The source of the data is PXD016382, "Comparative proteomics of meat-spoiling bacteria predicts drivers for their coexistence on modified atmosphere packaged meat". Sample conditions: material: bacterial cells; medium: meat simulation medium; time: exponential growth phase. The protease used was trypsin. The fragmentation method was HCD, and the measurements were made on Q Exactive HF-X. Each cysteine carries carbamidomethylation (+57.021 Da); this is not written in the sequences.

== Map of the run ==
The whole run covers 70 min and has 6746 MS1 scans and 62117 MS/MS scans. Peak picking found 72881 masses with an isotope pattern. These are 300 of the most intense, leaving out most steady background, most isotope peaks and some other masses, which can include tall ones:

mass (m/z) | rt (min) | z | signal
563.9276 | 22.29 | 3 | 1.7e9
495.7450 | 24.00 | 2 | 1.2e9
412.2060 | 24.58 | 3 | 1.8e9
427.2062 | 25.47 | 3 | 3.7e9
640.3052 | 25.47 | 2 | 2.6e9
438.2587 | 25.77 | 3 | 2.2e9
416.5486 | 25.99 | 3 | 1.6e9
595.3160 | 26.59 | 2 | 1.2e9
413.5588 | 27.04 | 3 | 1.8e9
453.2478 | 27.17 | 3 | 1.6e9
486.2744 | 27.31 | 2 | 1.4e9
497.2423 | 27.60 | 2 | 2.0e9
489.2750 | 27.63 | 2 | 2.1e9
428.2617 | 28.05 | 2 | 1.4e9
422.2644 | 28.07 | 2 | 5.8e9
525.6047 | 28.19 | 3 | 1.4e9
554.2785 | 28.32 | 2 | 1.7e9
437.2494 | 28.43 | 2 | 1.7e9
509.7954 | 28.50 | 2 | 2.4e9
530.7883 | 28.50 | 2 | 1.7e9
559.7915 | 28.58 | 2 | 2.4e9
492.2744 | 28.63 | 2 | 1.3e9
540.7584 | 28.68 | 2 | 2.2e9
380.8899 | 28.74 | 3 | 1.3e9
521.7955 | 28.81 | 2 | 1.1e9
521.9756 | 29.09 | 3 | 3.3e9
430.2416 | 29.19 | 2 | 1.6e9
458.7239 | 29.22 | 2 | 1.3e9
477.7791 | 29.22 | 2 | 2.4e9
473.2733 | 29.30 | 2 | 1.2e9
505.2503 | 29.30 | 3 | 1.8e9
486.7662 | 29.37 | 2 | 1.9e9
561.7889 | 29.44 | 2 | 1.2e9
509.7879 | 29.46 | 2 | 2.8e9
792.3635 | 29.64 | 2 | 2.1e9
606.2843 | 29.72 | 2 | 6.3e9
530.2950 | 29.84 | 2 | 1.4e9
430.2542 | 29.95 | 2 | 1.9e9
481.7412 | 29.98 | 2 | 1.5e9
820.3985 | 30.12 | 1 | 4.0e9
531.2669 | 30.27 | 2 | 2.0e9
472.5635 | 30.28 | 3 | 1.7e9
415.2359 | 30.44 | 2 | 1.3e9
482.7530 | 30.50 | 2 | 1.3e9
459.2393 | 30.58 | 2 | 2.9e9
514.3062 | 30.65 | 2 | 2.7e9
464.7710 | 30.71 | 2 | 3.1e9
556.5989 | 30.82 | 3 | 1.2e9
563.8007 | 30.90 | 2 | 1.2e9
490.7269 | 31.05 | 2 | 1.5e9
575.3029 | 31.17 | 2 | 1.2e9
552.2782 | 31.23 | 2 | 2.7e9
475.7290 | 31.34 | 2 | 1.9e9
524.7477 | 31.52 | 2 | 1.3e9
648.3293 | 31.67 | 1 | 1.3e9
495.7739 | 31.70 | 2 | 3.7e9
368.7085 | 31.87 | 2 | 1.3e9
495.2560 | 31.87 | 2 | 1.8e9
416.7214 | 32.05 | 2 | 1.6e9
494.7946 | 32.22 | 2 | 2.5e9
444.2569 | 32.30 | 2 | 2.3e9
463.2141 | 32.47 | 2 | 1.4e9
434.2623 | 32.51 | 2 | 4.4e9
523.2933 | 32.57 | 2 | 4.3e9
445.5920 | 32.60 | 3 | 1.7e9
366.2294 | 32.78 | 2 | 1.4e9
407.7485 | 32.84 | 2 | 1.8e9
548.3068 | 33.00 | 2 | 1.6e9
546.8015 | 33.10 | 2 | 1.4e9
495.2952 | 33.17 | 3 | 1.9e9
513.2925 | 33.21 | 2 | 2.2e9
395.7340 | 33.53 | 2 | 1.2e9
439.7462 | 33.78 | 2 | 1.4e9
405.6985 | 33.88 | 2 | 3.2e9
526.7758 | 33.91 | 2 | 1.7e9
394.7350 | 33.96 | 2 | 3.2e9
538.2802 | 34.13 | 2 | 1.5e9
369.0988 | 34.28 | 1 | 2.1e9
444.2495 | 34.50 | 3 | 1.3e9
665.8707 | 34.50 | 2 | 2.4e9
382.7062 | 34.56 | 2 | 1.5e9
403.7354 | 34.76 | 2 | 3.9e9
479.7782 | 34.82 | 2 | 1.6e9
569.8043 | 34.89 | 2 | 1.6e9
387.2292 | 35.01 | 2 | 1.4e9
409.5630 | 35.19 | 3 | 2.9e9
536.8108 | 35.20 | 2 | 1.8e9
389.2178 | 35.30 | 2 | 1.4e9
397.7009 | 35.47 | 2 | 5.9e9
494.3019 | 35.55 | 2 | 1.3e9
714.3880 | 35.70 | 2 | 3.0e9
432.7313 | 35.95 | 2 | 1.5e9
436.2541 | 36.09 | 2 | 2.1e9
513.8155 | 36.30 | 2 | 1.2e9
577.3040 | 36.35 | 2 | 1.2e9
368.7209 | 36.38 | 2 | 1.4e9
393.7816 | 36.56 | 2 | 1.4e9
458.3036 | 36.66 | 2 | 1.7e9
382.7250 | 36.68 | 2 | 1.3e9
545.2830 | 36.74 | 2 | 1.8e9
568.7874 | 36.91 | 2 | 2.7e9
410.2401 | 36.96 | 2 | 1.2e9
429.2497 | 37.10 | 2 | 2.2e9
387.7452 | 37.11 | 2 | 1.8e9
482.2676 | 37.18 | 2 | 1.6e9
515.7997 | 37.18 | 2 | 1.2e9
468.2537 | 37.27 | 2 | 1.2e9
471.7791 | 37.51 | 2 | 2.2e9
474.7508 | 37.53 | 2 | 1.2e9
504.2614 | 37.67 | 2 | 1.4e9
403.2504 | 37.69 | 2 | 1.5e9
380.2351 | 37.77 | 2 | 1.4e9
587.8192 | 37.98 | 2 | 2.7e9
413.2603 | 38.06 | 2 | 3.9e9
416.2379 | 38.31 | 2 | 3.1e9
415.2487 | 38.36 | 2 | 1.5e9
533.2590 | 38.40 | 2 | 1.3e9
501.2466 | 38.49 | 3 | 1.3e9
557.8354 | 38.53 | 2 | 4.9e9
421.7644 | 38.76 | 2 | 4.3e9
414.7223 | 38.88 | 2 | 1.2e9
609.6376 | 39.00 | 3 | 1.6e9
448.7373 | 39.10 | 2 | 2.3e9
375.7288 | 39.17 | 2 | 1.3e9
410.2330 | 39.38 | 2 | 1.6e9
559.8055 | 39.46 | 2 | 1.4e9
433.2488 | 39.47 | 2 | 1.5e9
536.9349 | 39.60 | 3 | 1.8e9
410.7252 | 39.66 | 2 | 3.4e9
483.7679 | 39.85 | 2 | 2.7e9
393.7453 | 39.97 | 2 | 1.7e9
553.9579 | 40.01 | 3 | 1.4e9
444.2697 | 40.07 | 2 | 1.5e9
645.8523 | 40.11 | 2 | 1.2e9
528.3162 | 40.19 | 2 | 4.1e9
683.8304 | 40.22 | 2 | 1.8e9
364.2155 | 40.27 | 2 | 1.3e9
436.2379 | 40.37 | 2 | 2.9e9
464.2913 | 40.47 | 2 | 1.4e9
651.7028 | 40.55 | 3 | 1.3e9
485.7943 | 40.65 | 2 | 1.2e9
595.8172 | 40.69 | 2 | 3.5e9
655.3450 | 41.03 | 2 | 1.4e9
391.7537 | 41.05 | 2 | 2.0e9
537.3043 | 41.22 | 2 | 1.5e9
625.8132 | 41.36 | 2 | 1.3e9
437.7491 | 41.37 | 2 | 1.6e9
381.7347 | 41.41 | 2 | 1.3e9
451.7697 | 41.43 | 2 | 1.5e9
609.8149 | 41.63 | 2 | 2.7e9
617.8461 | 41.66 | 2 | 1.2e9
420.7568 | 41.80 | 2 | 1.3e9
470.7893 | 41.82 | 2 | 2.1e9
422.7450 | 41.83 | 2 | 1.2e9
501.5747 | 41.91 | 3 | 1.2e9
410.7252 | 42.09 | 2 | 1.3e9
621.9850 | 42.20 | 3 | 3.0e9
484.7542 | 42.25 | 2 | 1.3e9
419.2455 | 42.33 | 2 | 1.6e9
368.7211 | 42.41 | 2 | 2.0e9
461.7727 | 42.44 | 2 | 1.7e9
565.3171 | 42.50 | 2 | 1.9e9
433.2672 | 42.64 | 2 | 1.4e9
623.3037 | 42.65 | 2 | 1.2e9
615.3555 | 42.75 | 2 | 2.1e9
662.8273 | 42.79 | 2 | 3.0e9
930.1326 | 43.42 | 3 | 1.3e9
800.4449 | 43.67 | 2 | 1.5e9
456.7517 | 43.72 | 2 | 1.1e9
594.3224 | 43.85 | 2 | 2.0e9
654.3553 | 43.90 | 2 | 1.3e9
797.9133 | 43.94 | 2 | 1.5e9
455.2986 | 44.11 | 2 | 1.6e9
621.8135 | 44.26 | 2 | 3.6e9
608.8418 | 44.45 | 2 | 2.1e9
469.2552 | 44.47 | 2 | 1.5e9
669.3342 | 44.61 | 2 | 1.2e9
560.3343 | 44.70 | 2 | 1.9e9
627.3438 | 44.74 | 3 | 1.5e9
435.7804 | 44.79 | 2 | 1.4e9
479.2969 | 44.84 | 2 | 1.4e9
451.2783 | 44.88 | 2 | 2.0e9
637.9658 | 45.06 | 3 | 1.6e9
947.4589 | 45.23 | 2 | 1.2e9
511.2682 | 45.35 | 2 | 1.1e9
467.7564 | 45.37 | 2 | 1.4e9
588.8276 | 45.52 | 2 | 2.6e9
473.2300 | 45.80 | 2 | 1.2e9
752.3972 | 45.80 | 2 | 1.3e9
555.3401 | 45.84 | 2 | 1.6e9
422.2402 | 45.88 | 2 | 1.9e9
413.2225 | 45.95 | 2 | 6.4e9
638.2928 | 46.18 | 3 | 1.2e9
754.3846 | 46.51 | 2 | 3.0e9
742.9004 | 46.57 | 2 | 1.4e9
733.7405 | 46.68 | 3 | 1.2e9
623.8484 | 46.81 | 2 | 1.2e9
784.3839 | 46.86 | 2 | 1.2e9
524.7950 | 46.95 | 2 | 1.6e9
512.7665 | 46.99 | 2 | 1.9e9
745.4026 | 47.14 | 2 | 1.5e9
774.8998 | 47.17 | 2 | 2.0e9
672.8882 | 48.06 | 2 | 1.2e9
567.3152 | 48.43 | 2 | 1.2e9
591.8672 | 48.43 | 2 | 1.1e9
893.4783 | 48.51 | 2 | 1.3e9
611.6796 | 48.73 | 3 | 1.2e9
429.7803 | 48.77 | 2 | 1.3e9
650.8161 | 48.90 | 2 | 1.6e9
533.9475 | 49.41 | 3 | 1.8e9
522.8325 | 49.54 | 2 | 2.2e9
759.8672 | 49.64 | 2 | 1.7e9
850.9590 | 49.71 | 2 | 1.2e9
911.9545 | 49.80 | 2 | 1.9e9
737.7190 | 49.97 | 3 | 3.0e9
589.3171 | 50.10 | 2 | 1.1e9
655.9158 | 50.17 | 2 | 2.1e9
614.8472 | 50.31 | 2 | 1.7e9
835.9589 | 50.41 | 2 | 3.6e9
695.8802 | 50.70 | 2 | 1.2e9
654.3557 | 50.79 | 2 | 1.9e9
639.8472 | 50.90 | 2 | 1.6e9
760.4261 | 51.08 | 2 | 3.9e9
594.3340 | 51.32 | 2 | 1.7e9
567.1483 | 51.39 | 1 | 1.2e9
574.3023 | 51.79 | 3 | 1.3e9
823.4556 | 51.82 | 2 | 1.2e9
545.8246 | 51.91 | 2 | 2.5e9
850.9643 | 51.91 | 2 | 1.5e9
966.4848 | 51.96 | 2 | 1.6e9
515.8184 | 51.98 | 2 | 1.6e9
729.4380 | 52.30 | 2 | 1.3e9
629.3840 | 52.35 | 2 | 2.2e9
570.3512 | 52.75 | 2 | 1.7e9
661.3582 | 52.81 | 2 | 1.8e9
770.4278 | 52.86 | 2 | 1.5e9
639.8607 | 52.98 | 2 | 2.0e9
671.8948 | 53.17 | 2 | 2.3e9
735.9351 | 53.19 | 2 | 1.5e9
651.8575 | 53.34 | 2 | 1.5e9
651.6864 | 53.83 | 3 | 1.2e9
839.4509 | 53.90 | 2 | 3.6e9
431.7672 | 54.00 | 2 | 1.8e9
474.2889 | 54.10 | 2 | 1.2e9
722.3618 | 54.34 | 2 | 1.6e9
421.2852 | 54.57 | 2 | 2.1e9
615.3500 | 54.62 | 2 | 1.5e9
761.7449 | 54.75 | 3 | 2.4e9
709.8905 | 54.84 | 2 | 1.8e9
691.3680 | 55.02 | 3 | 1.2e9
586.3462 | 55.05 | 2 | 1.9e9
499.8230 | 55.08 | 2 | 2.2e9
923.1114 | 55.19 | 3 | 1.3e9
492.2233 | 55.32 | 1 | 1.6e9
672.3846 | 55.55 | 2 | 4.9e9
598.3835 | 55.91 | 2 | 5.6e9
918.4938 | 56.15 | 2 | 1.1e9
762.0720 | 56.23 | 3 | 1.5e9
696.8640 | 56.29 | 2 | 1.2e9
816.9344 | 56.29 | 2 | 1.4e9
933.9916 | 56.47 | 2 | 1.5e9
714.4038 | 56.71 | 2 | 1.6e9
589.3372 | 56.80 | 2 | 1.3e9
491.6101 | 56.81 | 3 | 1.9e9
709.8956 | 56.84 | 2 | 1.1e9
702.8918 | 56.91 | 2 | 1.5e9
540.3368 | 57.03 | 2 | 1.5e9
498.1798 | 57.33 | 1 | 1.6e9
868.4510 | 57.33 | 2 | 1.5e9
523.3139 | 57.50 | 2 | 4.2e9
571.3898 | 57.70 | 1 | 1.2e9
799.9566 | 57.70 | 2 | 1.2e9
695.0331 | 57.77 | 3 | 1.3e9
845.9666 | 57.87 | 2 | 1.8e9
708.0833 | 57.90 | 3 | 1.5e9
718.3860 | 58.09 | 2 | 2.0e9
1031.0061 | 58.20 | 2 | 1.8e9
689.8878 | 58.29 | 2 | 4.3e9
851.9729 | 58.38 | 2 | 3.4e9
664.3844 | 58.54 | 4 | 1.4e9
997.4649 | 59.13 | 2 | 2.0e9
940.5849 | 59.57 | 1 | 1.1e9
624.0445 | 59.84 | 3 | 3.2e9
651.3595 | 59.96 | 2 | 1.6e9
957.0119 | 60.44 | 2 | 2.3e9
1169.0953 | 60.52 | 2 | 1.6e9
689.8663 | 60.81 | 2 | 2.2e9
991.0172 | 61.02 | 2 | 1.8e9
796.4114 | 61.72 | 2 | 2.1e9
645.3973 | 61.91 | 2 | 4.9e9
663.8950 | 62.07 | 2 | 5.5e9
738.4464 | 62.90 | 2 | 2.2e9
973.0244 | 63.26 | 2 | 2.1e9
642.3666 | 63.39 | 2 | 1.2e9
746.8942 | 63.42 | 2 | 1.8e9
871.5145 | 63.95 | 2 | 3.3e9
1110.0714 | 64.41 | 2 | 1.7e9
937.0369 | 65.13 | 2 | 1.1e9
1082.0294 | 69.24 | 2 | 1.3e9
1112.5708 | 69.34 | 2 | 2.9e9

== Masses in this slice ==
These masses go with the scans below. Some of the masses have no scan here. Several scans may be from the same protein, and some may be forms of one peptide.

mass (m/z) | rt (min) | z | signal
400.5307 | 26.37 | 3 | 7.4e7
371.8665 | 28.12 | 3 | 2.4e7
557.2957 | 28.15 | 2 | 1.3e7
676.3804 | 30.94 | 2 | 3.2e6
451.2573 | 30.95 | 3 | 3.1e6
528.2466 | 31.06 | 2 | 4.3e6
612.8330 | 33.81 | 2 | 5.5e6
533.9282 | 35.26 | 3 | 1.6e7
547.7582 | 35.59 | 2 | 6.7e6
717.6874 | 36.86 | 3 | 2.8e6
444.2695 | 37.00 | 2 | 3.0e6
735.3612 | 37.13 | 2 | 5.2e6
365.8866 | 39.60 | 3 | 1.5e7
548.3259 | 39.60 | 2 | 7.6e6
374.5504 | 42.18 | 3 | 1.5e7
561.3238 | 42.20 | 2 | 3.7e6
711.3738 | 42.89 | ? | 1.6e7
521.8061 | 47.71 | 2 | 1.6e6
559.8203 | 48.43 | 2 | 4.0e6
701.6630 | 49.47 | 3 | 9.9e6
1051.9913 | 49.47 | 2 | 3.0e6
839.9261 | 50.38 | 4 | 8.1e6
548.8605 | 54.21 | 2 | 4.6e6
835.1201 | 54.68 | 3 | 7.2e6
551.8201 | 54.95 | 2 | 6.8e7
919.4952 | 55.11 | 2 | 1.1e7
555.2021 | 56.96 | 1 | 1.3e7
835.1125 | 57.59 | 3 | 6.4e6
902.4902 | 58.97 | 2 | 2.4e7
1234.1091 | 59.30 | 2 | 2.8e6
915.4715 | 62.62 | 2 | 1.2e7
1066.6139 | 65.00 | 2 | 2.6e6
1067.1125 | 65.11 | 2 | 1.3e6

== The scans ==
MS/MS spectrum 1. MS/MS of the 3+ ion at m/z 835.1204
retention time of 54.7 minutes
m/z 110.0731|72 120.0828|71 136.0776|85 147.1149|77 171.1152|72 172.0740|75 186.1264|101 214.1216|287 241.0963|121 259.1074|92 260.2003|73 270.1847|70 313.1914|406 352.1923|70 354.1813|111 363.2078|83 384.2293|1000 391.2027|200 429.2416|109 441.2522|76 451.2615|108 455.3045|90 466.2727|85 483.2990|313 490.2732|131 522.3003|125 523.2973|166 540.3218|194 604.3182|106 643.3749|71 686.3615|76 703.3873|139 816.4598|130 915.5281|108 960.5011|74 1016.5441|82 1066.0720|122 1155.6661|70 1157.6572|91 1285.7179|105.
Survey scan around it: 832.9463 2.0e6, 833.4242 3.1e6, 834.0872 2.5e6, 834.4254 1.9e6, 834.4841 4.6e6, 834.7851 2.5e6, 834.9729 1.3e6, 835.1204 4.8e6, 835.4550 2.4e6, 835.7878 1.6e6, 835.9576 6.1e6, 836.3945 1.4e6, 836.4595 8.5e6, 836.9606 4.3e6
What each peak is:
mz,ion
147.1149,y1 +K
260.2003,y2 +L
915.5281,y8
1285.7179,y12
1016.5441,y18²⁺
1066.0720,y19²⁺ +V
172.0740,b2 +NG
259.1074,b3 +S
241.0963,b3-H2O
354.1813,b4-H2O
110.0731,immonium H
Top hit: NGSIVLMHDIHPTTADGLEQILK as its M+1 isotope
Confidence in the match: 0.90
From: NodB homology domain-containing protein (CKN69_08305, A0A5F0MEI6)

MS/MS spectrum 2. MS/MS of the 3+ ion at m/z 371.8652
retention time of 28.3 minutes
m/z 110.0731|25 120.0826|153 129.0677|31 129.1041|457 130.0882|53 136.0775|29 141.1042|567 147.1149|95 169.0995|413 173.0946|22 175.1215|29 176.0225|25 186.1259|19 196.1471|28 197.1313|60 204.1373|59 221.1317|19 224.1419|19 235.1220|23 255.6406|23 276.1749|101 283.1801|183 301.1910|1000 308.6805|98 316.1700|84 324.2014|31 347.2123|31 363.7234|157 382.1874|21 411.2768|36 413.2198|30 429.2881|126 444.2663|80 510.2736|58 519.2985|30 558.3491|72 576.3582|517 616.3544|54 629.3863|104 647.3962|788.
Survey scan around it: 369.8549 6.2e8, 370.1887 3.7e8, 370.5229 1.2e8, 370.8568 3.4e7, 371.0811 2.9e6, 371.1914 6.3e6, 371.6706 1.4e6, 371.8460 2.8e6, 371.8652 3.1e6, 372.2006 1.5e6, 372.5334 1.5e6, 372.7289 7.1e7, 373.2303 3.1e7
What each peak is:
mz,ion
147.1149,y1 +K
413.2198,y3 +HE
510.2736,y4 +P
255.6406,y4²⁺
130.0882,y1-NH3
224.1419,b2-H2O
110.0731,immonium H
120.0826,immonium F
Top hit: QIFTNPHEK
Confidence in the match: 0.90
From: Phosphate ABC transporter ATP-binding protein (pstB, A0A2R7ZY39)

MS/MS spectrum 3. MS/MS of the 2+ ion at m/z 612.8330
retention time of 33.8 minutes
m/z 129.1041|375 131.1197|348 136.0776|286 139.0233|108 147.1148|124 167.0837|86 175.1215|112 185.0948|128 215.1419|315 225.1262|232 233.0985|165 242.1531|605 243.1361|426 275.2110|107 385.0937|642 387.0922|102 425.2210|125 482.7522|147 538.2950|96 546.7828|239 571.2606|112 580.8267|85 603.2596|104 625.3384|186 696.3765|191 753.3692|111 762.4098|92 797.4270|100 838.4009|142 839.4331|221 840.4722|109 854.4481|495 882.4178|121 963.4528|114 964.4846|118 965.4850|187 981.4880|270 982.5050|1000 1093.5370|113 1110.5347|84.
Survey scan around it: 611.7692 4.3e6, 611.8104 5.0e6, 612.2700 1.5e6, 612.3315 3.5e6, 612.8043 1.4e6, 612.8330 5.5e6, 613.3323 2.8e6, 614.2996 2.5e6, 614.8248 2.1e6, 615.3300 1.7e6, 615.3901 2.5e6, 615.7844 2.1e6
What each peak is:
mz,ion
175.1215,y1 +R
425.2210,y3 +SY
625.3384,y5 +SL
696.3765,y6 +A
797.4270,y7 +T
854.4481,y8 +G
982.5050,y9 +Q
242.1531,b2 +IQ
965.4850,y9-NH3
482.7522,y9-H2O²⁺
1093.5370,y10-NH3
546.7828,y10-H2O²⁺
225.1262,b2-NH3
136.0776,immonium Y
Top hit: IQQGTASLSYR as its M+1 isotope
Confidence in the match: 0.99
From: NodB homology domain-containing protein (CKN69_08305, A0A5F0MEI6)

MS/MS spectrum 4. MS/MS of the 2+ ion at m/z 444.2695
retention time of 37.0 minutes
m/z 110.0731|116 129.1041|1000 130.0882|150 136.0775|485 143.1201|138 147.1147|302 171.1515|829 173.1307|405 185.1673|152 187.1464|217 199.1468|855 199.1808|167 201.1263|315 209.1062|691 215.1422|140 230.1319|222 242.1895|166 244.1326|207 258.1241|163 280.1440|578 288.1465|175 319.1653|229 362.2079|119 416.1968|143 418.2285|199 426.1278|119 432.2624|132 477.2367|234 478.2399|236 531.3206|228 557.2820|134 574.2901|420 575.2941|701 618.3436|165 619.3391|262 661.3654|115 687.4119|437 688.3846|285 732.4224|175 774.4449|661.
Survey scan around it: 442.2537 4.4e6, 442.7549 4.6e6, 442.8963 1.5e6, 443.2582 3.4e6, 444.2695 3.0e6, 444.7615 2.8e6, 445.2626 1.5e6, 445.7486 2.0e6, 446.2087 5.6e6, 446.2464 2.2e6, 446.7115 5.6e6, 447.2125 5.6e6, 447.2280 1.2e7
What each peak is:
mz,ion
147.1147,y1 +K
319.1653,y3 +GD
531.3206,y5 +IV
687.4119,y7 +GV
774.4449,y8 +S
201.1263,b2 +LS
129.1041,y1-H2O
130.0882,y1-NH3
244.1326,y2-H2O
173.1307,a2
Top hit: LSGVIVGDK
Confidence in the match: 0.99
From: Guanine permease (CKN69_08545, A0A7Z8CZV6)

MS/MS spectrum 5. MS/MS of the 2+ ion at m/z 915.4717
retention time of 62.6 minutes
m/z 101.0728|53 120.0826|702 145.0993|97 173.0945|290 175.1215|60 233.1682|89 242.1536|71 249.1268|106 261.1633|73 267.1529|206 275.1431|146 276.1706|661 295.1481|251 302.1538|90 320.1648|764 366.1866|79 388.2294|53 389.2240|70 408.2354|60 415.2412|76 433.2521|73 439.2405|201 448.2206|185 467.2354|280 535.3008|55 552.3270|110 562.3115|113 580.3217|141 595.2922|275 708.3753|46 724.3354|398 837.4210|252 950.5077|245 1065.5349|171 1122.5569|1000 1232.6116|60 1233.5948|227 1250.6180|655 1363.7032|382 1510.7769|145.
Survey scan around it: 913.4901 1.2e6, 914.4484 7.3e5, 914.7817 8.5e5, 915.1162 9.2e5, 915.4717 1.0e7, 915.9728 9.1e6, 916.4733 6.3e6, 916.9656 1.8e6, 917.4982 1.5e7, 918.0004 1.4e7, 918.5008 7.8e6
What each peak is:
mz,ion
175.1215,y1 +R
276.1706,y2 +T
448.2206,y4 +GD
595.2922,y5 +F
724.3354,y6 +E
837.4210,y7 +I
950.5077,y8 +L
1065.5349,y9 +D
1122.5569,y10 +G
1250.6180,y11 +Q
1363.7032,y12 +L
1510.7769,y13 +F
173.0945,b2 +TA
320.1648,b3 +F
467.2354,b4 +F
580.3217,b5 +L
708.3753,b6 +Q
1232.6116,y11-H2O
1233.5948,y11-NH3
302.1538,b3-H2O
562.3115,b5-H2O
145.0993,a2
439.2405,a4
552.3270,a5
233.1682,int. FL-CO
242.1536,int. LQ
261.1633,int. FL
267.1529,int. FF-CO
295.1481,int. FF
366.1866,int. AFF
389.2240,int. FLQ
408.2354,int. FFL
101.0728,immonium Q
120.0826,immonium F
Top hit: TAFFLQGDLIEFGDTR
Confidence in the match: 0.99
From: Phosphate ABC transporter ATP-binding protein (pstB, A0A2R7ZY39)

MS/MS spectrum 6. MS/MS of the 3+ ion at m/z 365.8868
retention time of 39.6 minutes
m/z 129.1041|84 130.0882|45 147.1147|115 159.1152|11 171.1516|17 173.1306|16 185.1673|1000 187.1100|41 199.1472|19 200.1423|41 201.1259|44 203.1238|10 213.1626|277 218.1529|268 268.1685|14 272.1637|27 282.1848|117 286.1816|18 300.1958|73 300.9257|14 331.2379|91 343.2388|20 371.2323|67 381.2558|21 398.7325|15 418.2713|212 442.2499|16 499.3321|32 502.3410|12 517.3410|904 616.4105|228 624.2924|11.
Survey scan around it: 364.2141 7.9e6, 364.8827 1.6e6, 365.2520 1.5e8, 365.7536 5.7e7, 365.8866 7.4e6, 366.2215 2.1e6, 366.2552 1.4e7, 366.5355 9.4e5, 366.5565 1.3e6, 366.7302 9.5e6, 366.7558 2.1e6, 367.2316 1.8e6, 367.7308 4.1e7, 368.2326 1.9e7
What each peak is:
mz,ion
147.1147,y1 +K
398.7325,y6²⁺
442.2499,y7²⁺ +S
213.1626,b2 +LV
300.1958,b3 +S
129.1041,y1-H2O
130.0882,y1-NH3
282.1848,b3-H2O
185.1673,a2
159.1152,int. VS-CO
187.1100,int. VS
Top hit: LVSHNWVLK
Confidence in the match: 0.90
From: Thiol reductant ABC exporter subunit CydC (cydC, A0A7Z8G5G8)

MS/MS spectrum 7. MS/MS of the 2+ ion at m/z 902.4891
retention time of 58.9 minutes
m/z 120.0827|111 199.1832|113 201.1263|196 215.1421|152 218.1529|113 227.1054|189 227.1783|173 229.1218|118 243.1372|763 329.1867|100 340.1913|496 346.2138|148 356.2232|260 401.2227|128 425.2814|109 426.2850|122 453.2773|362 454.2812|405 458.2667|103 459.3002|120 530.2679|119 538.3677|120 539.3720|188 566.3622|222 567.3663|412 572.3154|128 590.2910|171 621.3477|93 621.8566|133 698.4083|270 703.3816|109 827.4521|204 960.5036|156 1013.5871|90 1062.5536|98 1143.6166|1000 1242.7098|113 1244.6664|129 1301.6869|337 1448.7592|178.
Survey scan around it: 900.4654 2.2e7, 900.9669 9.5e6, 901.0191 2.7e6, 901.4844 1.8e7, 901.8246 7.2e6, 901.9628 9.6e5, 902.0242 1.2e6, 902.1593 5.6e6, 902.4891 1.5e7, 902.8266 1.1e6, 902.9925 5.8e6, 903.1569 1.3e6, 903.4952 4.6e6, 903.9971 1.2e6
What each peak is:
mz,ion
703.3816,y6
1143.6166,y10
572.3154,y10²⁺
1244.6664,y11 +T
1301.6869,y12 +G
1448.7592,y13 +F
243.1372,b2 +IE
356.2232,b3 +I
215.1421,a2
120.0827,immonium F
Top hit: IEIFGTPTELLATNER
Confidence in the match: 0.90
From: Thiol reductant ABC exporter subunit CydC (cydC, A0A7Z8G5G8)

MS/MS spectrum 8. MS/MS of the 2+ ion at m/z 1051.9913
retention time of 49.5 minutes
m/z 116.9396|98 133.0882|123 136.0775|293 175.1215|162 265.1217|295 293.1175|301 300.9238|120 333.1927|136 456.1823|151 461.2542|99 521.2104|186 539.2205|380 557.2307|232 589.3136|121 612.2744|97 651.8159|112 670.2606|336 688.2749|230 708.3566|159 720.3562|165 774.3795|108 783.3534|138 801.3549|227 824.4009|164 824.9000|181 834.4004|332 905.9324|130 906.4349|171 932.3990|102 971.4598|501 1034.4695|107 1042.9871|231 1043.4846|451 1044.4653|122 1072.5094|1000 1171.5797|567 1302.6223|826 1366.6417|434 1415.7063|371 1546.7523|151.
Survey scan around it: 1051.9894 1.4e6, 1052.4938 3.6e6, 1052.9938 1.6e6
What each peak is:
mz,ion
175.1215,y1 +R
333.1927,y3 +AS
461.2542,y4 +Q
589.3136,y5 +Q
720.3562,y6 +M
834.4004,y7 +N
971.4598,y8 +H
1072.5094,y9 +T
1171.5797,y10 +V
1302.6223,y11 +M
651.8159,y11²⁺
1415.7063,y12 +I
708.3566,y12²⁺
1546.7523,y13 +M
824.4009,y14²⁺ +T
905.9324,y15²⁺ +Y
293.1175,b2 +EY
456.1823,b3 +Y
557.2307,b4 +T
688.2749,b5 +M
801.3549,b6 +I
932.3990,b7 +M
539.2205,b4-H2O
670.2606,b5-H2O
783.3534,b6-H2O
265.1217,a2
1042.9871,parent-H2O²⁺
1043.4846,parent-NH3²⁺
136.0775,immonium Y
824.9000,y14²⁺ M+1
906.4349,y15²⁺ M+1
Top hit: EYYTMIMVTHNMQQASR
Confidence in the match: 0.99
From: Phosphate ABC transporter ATP-binding protein (pstB, A0A2R7ZY39)

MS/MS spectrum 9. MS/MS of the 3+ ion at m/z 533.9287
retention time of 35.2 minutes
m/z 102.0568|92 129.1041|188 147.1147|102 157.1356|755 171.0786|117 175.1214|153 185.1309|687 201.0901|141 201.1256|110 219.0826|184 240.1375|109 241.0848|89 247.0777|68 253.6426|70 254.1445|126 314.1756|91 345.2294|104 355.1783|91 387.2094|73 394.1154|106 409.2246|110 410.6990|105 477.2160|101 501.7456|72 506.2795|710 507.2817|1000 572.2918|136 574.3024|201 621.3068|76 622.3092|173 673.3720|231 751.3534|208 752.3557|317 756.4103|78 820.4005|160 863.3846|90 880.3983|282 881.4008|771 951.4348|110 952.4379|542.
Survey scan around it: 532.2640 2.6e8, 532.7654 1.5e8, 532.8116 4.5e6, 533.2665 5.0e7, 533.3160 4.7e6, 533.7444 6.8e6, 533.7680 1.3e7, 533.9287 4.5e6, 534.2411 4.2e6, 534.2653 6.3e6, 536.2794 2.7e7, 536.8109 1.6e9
What each peak is: nothing assigned
Top hit: not identified

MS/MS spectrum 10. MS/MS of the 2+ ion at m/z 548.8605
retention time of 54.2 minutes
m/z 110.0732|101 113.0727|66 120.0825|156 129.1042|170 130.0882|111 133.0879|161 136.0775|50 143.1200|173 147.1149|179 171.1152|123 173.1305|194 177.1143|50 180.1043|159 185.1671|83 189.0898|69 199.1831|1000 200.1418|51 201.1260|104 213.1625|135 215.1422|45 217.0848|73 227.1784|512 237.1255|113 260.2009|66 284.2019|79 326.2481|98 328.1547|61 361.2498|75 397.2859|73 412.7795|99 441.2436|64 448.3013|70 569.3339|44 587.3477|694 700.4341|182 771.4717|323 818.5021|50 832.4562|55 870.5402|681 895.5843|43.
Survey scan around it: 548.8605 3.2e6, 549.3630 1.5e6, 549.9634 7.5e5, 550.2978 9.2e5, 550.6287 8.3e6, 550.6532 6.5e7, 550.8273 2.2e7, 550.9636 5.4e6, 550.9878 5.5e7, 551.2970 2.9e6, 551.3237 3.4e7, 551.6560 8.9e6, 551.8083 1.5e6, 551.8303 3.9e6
What each peak is:
mz,ion
147.1149,y1 +K
260.2009,y2 +L
361.2498,y3 +T
587.3477,y5 +PE
700.4341,y6 +I
771.4717,y7 +A
870.5402,y8 +V
227.1784,b2 +LI
326.2481,b3 +V
397.2859,b4 +A
129.1042,y1-H2O
130.0882,y1-NH3
569.3339,y5-H2O
199.1831,a2
143.1200,int. VA-CO
171.1152,int. VA
185.1671,int. IV-CO
213.1625,int. IV
215.1422,int. TL
284.2019,int. IVA
328.1547,int. PET
441.2436,int. IPET
Top hit: LIVAIPETLK
Confidence in the match: 0.99
From: Guanine permease (CKN69_08545, A0A7Z8CZV6)

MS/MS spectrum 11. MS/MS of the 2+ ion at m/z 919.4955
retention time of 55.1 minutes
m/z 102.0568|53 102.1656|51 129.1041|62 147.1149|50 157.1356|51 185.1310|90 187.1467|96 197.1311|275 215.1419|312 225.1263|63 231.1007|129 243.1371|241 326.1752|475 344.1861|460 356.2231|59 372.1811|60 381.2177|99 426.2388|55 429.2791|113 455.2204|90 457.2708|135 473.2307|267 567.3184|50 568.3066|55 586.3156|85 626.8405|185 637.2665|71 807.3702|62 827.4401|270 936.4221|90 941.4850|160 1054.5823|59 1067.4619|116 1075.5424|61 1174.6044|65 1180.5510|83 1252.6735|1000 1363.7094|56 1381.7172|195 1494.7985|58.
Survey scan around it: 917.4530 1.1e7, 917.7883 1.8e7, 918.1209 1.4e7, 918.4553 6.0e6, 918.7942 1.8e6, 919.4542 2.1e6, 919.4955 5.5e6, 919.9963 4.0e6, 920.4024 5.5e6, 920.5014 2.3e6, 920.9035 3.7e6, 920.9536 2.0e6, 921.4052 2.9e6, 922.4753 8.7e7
What each peak is:
mz,ion
147.1149,y1 +K
381.2177,y3 +SF
567.3184,y5 +SV
827.4401,y7 +PY
941.4850,y8 +N
1252.6735,y11 +PTL
626.8405,y11²⁺
1381.7172,y12 +E
1494.7985,y13 +I
215.1419,b2 +IT
344.1861,b3 +E
457.2708,b4 +I
586.3156,b5 +E
129.1041,y1-H2O
1363.7094,y12-H2O
197.1311,b2-H2O
326.1752,b3-H2O
568.3066,b5-H2O
187.1467,a2
429.2791,a4
225.1263,int. EI-H2O
231.1007,int. TE
243.1371,int. EI
372.1811,int. EIE
426.2388,int. PTLN
473.2307,int. TEIE
102.0568,immonium E
Top hit: ITEIEPTLNPYSVSFK
Confidence in the match: 0.99
From: NodB homology domain-containing protein (CKN69_08305, A0A5F0MEI6)
Probably mixed in: ATDDQELMEAVSEDMR (2+, m/z 920.40): y5 637.2665, y8 936.4221, y9 1067.4619, y10 1180.5510

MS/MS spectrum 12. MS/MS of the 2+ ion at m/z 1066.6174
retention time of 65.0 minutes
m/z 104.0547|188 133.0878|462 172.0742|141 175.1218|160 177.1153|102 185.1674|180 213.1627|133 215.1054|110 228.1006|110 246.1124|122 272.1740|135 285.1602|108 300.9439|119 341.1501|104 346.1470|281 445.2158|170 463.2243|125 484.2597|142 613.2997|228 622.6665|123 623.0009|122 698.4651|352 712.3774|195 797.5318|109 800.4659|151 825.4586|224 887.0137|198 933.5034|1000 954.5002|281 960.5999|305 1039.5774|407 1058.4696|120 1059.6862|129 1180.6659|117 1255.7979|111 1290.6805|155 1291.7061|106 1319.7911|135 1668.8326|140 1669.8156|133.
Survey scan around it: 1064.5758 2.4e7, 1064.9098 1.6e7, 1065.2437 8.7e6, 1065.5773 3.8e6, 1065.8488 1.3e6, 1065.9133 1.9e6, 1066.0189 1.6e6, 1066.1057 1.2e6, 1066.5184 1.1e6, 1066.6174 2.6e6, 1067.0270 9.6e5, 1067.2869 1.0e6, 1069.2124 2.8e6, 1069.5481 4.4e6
What each peak is:
mz,ion
175.1218,y1 +R
698.4651,y6
797.5318,y7 +V
960.5999,y8 +Y
1319.7911,y11 +M[Oxidation]LV
887.0137,y15²⁺
246.1124,b3 +SAS
1255.7979,y11-CH4SO
228.1006,b3-H2O
341.1501,int. PEN
104.0547,immonium M
Top hit: SASLPENIM[Oxidation]LVYVPIVLTR as its M+1 isotope
Confidence in the match: 0.90
From: Thiol reductant ABC exporter subunit CydC (cydC, A0A7Z8G5G8)

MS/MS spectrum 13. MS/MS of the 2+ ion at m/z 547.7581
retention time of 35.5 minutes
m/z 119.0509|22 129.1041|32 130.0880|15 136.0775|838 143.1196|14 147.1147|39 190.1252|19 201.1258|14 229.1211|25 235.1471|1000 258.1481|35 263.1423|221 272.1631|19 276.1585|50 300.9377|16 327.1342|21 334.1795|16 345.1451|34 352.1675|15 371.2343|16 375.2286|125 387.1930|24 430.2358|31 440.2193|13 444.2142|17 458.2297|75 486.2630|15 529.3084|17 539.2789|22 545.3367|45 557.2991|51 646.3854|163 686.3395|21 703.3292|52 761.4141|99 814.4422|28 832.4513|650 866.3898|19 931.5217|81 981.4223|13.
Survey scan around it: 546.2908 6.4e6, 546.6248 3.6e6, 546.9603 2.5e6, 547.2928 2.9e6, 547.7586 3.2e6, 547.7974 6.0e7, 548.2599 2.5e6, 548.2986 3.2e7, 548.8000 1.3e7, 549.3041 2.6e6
What each peak is:
mz,ion
703.3292,y6
352.1675,y6²⁺
866.3898,y7 +Y
981.4223,y8 +D
229.1211,b2 +ID
201.1258,a2
136.0775,immonium Y
Top hit: IDYPNEGMR
Confidence in the match: 0.90
From: NodB homology domain-containing protein (CKN69_08305, A0A5F0MEI6)
Probably mixed in: YVADTGIVEK (2+, m/z 547.80): y1 147.1147, b2 263.1423, y2 276.1585, b3 334.1795, y3 375.2286, y5 545.3367, y6 646.3854, y7 761.4141, y8 832.4513, y9 931.5217

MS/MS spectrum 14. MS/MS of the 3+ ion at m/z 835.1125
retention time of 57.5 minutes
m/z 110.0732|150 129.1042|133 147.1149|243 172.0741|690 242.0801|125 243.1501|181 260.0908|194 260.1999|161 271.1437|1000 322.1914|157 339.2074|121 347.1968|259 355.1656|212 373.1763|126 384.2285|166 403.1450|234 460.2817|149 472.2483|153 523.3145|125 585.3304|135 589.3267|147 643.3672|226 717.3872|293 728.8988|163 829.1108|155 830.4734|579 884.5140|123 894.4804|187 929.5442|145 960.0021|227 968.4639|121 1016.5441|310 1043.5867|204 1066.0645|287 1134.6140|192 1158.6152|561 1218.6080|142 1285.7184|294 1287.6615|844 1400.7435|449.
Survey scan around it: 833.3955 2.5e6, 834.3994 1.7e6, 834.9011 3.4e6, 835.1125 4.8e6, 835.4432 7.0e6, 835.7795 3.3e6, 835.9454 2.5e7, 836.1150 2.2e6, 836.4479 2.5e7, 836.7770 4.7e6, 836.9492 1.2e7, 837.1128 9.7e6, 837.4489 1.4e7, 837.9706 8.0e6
What each peak is:
mz,ion
147.1149,y1 +K
260.1999,y2 +L
1285.7184,y12
643.3672,y12²⁺
894.4804,y16²⁺
960.0021,y17²⁺ +M
1016.5441,y18²⁺ +L
260.0908,b3 +N[Deamidated]GS
373.1763,b4 +I
472.2483,b5 +V
585.3304,b6 +L
968.4639,b9 +MHD
1218.6080,b11 +IH
129.1042,y1-H2O
242.0801,b3-H2O
355.1656,b4-H2O
829.1108,parent-H2O³⁺
110.0732,immonium H
Top hit: N[Deamidated]GSIVLMHDIHPTTADGLEQILK
Confidence in the match: 0.80
From: NodB homology domain-containing protein (CKN69_08305, A0A5F0MEI6), if the peptide is right

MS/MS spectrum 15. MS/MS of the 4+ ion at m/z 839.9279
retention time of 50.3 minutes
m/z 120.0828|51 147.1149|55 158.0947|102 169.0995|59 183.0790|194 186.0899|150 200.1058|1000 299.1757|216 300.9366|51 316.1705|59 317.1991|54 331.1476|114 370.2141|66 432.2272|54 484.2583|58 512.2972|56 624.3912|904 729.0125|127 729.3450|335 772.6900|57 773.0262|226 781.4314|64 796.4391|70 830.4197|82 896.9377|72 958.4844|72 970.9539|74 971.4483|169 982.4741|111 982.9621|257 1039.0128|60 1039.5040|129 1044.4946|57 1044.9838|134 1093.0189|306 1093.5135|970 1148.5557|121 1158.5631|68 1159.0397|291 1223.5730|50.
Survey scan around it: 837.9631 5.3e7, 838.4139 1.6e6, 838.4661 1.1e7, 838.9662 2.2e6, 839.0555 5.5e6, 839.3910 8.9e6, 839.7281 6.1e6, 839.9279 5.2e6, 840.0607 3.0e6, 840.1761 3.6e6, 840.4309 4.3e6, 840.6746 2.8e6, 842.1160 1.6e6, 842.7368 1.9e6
What each peak is:
mz,ion
147.1149,y1 +K
896.9377,y16²⁺
982.9621,y18²⁺ +GN[Deamidated]
1039.5040,y19²⁺ +I
958.4844,y26³⁺
186.0899,b2 +NA
299.1757,b3 +I
370.2141,b4 +A
484.2583,b5 +N
781.4314,b8 +PSL
1159.0397,y21-H2O²⁺
1223.5730,y22-NH3²⁺
158.0947,a2
Top hit: NAIANPSLIQQEIGN[Deamidated]GNEIGNHSWNHADLTK
Confidence in the match: 0.60
Other candidates: NAIANPSLIQQEIGNGNEIGNHSWNHADLTK as its M+1 isotope (prob. 0.25)
Deamidation and a 13C precursor both add about 1 Da.
From: NodB homology domain-containing protein (CKN69_08305, A0A5F0MEI6)

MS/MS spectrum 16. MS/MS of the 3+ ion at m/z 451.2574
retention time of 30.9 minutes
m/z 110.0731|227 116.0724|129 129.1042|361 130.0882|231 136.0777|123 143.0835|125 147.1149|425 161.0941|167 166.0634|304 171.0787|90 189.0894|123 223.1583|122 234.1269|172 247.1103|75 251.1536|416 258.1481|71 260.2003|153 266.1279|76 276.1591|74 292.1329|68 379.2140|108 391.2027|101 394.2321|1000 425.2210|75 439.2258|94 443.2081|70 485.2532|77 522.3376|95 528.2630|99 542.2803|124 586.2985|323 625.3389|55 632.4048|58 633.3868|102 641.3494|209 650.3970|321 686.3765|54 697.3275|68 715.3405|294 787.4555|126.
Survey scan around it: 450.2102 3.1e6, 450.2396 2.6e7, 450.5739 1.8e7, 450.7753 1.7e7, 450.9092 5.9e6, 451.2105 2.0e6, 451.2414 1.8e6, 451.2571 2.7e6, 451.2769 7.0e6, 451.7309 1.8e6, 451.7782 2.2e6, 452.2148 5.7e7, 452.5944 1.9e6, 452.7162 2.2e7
What each peak is: nothing assigned
Top hit: unassigned

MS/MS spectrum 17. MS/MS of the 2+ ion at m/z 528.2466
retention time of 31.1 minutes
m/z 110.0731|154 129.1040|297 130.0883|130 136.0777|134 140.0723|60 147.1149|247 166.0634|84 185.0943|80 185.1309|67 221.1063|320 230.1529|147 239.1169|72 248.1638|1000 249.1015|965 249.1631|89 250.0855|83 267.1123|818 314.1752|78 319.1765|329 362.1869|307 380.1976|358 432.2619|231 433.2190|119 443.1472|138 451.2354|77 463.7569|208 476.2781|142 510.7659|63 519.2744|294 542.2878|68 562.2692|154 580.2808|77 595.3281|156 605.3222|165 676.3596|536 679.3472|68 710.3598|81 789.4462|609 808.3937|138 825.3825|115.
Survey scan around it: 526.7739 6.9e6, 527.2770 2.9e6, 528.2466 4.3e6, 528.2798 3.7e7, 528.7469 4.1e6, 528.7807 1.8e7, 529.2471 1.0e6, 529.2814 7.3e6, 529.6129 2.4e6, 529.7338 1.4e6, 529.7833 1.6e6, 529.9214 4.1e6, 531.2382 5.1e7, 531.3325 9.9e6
What each peak is:
mz,ion
319.1765,y3 +SGR
432.2619,y4 +I
595.3281,y5 +Y
710.3598,y6 +D
825.3825,y7 +D
443.1472,b4-H2O
136.0777,immonium Y
Top hit: ETDDYISGR
Confidence in the match: 0.90
From: Phosphate ABC transporter ATP-binding protein (pstB, A0A2R7ZY39)
Probably mixed in: EHLAELDTK (2+, m/z 528.28): y1 147.1149, y2 248.1638, b2 267.1123, b3 380.1976, b4 451.2354, y4 476.2781, b5 580.2808, y5 605.3222, y6 676.3596, y7 789.4462, b7 808.3937

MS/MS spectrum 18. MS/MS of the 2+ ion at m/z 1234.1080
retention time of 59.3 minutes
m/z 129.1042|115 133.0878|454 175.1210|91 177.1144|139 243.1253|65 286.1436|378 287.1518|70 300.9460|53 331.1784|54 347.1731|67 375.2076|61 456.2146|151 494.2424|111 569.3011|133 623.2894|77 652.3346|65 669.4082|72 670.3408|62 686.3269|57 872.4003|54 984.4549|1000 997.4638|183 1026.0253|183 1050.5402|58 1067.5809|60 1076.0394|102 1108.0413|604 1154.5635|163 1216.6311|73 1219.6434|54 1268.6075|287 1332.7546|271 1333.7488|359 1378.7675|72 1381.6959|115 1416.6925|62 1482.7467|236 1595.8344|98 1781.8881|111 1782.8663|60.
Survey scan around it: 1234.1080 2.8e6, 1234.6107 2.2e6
What each peak is:
mz,ion
175.1210,y1 +R
347.1731,y3 +GD
494.2424,y4 +F
623.2894,y5 +E
984.4549,y8 +PTY
1154.5635,y10 +GI
1268.6075,y11 +N
1381.6959,y12 +I
1482.7467,y13 +T
1595.8344,y14 +I
1781.8881,y16 +GE
1026.0253,y19²⁺ +PTA
286.1436,b3 +GDL
686.3269,b7
872.4003,b9 +GE
456.2146,int. PTAGE
569.3011,int. PTAGEI
Top hit: GDLMPTAGEITINGIPTYEFGDR
Confidence in the match: 0.99
From: Thiol reductant ABC exporter subunit CydC (cydC, A0A7Z8G5G8)

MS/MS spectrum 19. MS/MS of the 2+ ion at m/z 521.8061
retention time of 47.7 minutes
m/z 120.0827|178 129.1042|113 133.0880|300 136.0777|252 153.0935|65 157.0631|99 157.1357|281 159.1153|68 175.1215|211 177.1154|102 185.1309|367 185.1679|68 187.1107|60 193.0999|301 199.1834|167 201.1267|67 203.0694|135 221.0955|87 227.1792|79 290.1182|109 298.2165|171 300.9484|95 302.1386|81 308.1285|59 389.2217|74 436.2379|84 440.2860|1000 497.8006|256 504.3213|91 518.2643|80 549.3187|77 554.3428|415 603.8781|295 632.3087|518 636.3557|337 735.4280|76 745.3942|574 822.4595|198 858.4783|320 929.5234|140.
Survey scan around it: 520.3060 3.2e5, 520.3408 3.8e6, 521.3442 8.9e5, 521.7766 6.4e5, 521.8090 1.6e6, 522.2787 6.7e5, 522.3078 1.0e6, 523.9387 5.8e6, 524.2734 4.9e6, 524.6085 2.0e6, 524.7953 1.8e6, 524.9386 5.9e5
What each peak is:
mz,ion
175.1215,y1 +R
389.2217,y3 +VD
518.2643,y4 +E
632.3087,y5 +N
745.3942,y6 +L
858.4783,y7 +I
929.5234,y8 +A
185.1309,b2 +LA
298.2165,b3 +I
157.1357,a2
Top hit: LAILNEVDR
Confidence in the match: 0.99
From: YitT family protein (CKN69_11390, A0A2R8A130)

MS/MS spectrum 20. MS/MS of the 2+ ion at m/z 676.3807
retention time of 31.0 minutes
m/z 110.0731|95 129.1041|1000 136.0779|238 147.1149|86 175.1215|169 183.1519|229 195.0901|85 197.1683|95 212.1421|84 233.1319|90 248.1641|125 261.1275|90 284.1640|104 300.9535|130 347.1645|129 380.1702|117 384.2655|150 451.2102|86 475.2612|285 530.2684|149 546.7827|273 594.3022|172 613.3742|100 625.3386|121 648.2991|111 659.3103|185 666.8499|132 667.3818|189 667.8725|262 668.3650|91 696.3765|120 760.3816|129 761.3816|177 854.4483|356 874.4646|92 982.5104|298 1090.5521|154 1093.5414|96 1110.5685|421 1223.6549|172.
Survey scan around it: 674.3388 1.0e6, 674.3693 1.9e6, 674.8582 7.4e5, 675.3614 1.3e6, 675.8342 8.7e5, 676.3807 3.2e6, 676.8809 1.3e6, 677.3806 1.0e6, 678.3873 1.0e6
What each peak is:
mz,ion
175.1215,y1 +R
625.3386,y5
696.3765,y6 +A
854.4483,y8 +GT
982.5104,y9 +Q
1110.5685,y10 +Q
1223.6549,y11 +I
1093.5414,y10-NH3
546.7827,y10-H2O²⁺
667.8725,parent-NH3²⁺
136.0779,immonium Y
Top hit: KIQQGTASLSYR
Confidence in the match: 0.99
From: NodB homology domain-containing protein (CKN69_08305, A0A5F0MEI6)

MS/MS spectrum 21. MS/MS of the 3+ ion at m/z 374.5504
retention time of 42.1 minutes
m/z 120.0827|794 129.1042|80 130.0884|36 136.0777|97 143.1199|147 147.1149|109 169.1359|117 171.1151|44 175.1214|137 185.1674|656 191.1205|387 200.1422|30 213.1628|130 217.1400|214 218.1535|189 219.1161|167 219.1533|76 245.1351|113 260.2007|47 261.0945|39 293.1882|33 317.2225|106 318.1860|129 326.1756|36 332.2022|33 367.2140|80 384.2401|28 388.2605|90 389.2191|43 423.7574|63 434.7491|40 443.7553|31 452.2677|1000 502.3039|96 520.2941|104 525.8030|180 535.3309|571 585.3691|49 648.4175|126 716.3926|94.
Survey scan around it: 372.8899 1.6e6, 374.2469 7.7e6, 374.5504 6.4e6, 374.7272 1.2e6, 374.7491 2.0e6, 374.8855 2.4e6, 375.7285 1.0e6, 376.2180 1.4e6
What each peak is:
mz,ion
175.1214,y1 +R
520.2941,y4 +PTF
367.2140,y6²⁺ +GR
423.7574,y7²⁺ +I
452.2677,y8²⁺ +G
525.8030,y9²⁺ +F
219.1161,b2 +AF
716.3926,y6-NH3
443.7553,y8-NH3²⁺
191.1205,a2
143.1199,int. GI-CO
171.1151,int. GI
318.1860,int. FGI
384.2401,int. GIGR
120.0827,immonium F
Top hit: AFGIGRPTFR
Confidence in the match: 0.99
From: Thiol reductant ABC exporter subunit CydC (cydC, A0A7Z8G5G8)

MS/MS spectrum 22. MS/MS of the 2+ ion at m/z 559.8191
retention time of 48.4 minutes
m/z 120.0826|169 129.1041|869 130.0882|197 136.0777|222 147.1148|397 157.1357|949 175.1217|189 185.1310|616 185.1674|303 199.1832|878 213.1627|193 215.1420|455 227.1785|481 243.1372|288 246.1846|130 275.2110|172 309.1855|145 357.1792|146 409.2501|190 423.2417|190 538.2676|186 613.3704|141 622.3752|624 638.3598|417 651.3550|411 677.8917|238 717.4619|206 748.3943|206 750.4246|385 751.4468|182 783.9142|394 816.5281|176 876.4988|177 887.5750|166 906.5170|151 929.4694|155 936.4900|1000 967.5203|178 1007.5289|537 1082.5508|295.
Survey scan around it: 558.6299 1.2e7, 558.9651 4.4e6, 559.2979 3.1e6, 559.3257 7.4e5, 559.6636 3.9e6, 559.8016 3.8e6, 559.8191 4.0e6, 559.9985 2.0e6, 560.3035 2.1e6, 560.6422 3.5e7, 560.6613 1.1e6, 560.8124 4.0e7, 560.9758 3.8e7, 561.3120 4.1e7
What each peak is:
mz,ion
147.1148,y1 +K
876.4988,y7
243.1372,b2 +IE
357.1792,b3 +N
130.0882,y1-NH3
215.1420,a2
Top hit: IENM[Oxidation]LLELK
Confidence in the match: 0.90
From: Phosphate ABC transporter ATP-binding protein (pstB, A0A2R7ZY39)

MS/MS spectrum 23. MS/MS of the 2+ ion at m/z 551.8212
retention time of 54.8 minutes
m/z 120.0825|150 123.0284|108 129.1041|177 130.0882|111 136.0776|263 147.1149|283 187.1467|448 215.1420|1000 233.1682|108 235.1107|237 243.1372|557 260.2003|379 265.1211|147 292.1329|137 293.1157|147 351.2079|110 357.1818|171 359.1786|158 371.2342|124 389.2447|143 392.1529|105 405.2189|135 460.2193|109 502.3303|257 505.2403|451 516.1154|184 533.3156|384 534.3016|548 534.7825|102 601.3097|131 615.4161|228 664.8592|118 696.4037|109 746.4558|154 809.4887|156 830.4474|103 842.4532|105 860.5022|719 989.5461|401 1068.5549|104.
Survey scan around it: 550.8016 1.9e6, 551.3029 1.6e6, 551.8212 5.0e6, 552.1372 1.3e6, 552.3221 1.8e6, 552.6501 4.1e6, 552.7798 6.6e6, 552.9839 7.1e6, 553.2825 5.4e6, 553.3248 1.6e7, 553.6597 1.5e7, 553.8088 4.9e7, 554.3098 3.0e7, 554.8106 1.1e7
Relative to scan 22, the neutral mass is about 16.00 Da lighter. Recurring here: that scan's b2, b3 and y1. Shifted by that mass: scan 22's y7 to 860.5022.
What each peak is:
mz,ion
147.1149,y1 +K
260.2003,y2 +L
389.2447,y3 +E
502.3303,y4 +L
615.4161,y5 +L
746.4558,y6 +M
860.5022,y7 +N
989.5461,y8 +E
243.1372,b2 +IE
357.1818,b3 +N
601.3097,b5 +ML
129.1041,y1-H2O
130.0882,y1-NH3
371.2342,y3-H2O
215.1420,a2
359.1786,int. NML
Top hit: IENMLLELK
Confidence in the match: 0.99
From: Phosphate ABC transporter ATP-binding protein (pstB, A0A2R7ZY39)

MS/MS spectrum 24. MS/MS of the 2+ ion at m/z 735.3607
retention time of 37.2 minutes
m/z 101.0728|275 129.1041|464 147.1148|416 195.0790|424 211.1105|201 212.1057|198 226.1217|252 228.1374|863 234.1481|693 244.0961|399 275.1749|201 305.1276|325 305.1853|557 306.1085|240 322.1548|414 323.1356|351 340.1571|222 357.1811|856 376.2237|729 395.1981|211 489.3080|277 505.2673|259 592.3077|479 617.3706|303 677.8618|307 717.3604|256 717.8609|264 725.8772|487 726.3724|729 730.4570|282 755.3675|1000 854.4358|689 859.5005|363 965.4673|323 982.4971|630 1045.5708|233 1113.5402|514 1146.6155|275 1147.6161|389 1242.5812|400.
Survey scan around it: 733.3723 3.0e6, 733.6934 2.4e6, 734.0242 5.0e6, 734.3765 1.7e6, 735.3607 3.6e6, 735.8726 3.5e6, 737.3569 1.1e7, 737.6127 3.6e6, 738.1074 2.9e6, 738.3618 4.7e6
What each peak is:
mz,ion
147.1148,y1 +K
275.1749,y2 +Q
505.2673,y4 +TE
755.3675,y6 +YS
854.4358,y7 +V
982.4971,y8 +Q
1113.5402,y9 +M
1242.5812,y10 +E
228.1374,b2 +IN
357.1811,b3 +E
129.1041,y1-H2O
965.4673,y8-NH3
211.1105,b2-NH3
340.1571,b3-NH3
101.0728,immonium Q
Top hit: INEMQVYSTEQK
Confidence in the match: 0.99
From: NodB homology domain-containing protein (CKN69_08305, A0A5F0MEI6)

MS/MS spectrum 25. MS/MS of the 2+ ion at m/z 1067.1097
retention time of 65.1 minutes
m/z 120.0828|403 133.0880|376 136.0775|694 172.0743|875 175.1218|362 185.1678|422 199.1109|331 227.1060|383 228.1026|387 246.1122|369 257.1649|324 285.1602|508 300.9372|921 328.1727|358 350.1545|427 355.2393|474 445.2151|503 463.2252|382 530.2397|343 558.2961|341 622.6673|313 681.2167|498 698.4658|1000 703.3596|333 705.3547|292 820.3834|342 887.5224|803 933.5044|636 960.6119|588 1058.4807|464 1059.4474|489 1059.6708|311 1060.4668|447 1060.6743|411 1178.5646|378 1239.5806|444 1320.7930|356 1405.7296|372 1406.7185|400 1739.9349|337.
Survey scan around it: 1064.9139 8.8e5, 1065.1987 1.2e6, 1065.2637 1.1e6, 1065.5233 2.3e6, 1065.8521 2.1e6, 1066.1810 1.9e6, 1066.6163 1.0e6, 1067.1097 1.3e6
What each peak is: nothing assigned
Top hit: no confident match

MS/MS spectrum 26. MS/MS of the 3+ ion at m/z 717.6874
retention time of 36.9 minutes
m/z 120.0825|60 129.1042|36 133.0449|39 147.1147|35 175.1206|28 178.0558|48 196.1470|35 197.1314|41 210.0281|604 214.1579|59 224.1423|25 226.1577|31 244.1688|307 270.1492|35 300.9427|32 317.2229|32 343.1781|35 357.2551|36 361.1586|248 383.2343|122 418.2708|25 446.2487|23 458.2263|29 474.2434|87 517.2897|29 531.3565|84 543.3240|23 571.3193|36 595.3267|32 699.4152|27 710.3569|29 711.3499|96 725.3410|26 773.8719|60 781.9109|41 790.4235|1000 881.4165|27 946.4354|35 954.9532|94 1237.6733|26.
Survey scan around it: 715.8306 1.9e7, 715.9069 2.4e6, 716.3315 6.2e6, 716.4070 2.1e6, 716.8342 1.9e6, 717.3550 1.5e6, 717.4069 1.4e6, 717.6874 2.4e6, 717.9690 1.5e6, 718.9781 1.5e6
What each peak is:
mz,ion
175.1206,y1 +R
595.3267,y5
710.3569,y6 +D
725.3410,y12²⁺
773.8719,y13²⁺ +P
881.4165,y15²⁺ +TN
954.9532,y16²⁺ +F
946.4354,y16-NH3²⁺
224.1423,b2-H2O
214.1579,a2
711.3499,parent-H2O³⁺
120.0825,immonium F
Top hit: QIFTNPHEKETDDYISGR as its M+1 isotope
Confidence in the match: 0.90
From: Phosphate ABC transporter ATP-binding protein (pstB, A0A2R7ZY39)

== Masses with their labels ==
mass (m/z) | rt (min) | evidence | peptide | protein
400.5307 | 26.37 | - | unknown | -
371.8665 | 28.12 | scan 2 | QIFTNPHEK | pstB
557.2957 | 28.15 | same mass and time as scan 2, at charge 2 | QIFTNPHEK | pstB
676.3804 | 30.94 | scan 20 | KIQQGTASLSYR | NodB homology domain-containing protein (A0A5F0MEI6)
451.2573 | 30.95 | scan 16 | unknown | -
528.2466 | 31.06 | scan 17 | ETDDYISGR | pstB
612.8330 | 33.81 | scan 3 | IQQGTASLSYR as its M+1 isotope | NodB homology domain-containing protein (A0A5F0MEI6)
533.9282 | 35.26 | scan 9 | unknown | -
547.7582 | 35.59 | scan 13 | IDYPNEGMR | NodB homology domain-containing protein (A0A5F0MEI6)
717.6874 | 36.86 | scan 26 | QIFTNPHEKETDDYISGR as its M+1 isotope | pstB
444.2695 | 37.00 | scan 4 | LSGVIVGDK | Guanine permease (A0A7Z8CZV6)
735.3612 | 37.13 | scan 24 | INEMQVYSTEQK | NodB homology domain-containing protein (A0A5F0MEI6)
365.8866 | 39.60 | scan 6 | LVSHNWVLK | cydC
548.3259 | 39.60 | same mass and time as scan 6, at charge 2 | LVSHNWVLK | cydC
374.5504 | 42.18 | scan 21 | AFGIGRPTFR | cydC
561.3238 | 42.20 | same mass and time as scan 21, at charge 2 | AFGIGRPTFR | cydC
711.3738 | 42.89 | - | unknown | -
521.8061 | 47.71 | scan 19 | LAILNEVDR | YitT family protein (A0A2R8A130)
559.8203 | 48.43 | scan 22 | IENM[Oxidation]LLELK | pstB
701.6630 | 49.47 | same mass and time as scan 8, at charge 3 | EYYTMIMVTHNMQQASR | pstB
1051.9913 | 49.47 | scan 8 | EYYTMIMVTHNMQQASR | pstB
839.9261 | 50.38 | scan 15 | NAIANPSLIQQEIGN[Deamidated]GNEIGNHSWNHADLTK (uncertain) | NodB homology domain-containing protein (A0A5F0MEI6)
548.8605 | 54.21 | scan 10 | LIVAIPETLK | Guanine permease (A0A7Z8CZV6)
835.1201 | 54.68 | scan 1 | NGSIVLMHDIHPTTADGLEQILK as its M+1 isotope | NodB homology domain-containing protein (A0A5F0MEI6)
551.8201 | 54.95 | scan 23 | IENMLLELK | pstB
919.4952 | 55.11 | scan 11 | ITEIEPTLNPYSVSFK | NodB homology domain-containing protein (A0A5F0MEI6)
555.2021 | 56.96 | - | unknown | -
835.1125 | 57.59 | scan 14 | N[Deamidated]GSIVLMHDIHPTTADGLEQILK (uncertain) | NodB homology domain-containing protein (A0A5F0MEI6), if the peptide is right
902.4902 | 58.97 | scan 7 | IEIFGTPTELLATNER | cydC
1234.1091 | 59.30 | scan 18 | GDLMPTAGEITINGIPTYEFGDR | cydC
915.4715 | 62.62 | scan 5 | TAFFLQGDLIEFGDTR | pstB
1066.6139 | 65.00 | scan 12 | SASLPENIM[Oxidation]LVYVPIVLTR as its M+1 isotope | cydC
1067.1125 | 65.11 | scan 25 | unknown | -

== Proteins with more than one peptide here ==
- Scans 1, 3, 11, 13, 15, 20 and 24: 7 peptides of NodB homology domain-containing protein (CKN69_08305, A0A5F0MEI6). These scans cover residues 31-39, 87-114, 154-165, 294-324 and 399-421 of its 450 residues. Scan 14 may belong here too.
- Scans 2, 5, 8, 17, 22, 23 and 26: 6 peptides of Phosphate ABC transporter ATP-binding protein (pstB, A0A2R7ZY39). These scans cover residues 189-214 and 219-252 of its 254 residues.
- Scans 4 and 10: 2 peptides of Guanine permease (CKN69_08545, A0A7Z8CZV6). These scans cover residues 120-129 and 147-155 of its 433 residues.
- Scans 6, 7, 12, 18 and 21: 5 peptides of Thiol reductant ABC exporter subunit CydC (cydC, A0A7Z8G5G8). These scans cover residues 58-86, 91-99, 401-423 and 564-579 of its 590 residues.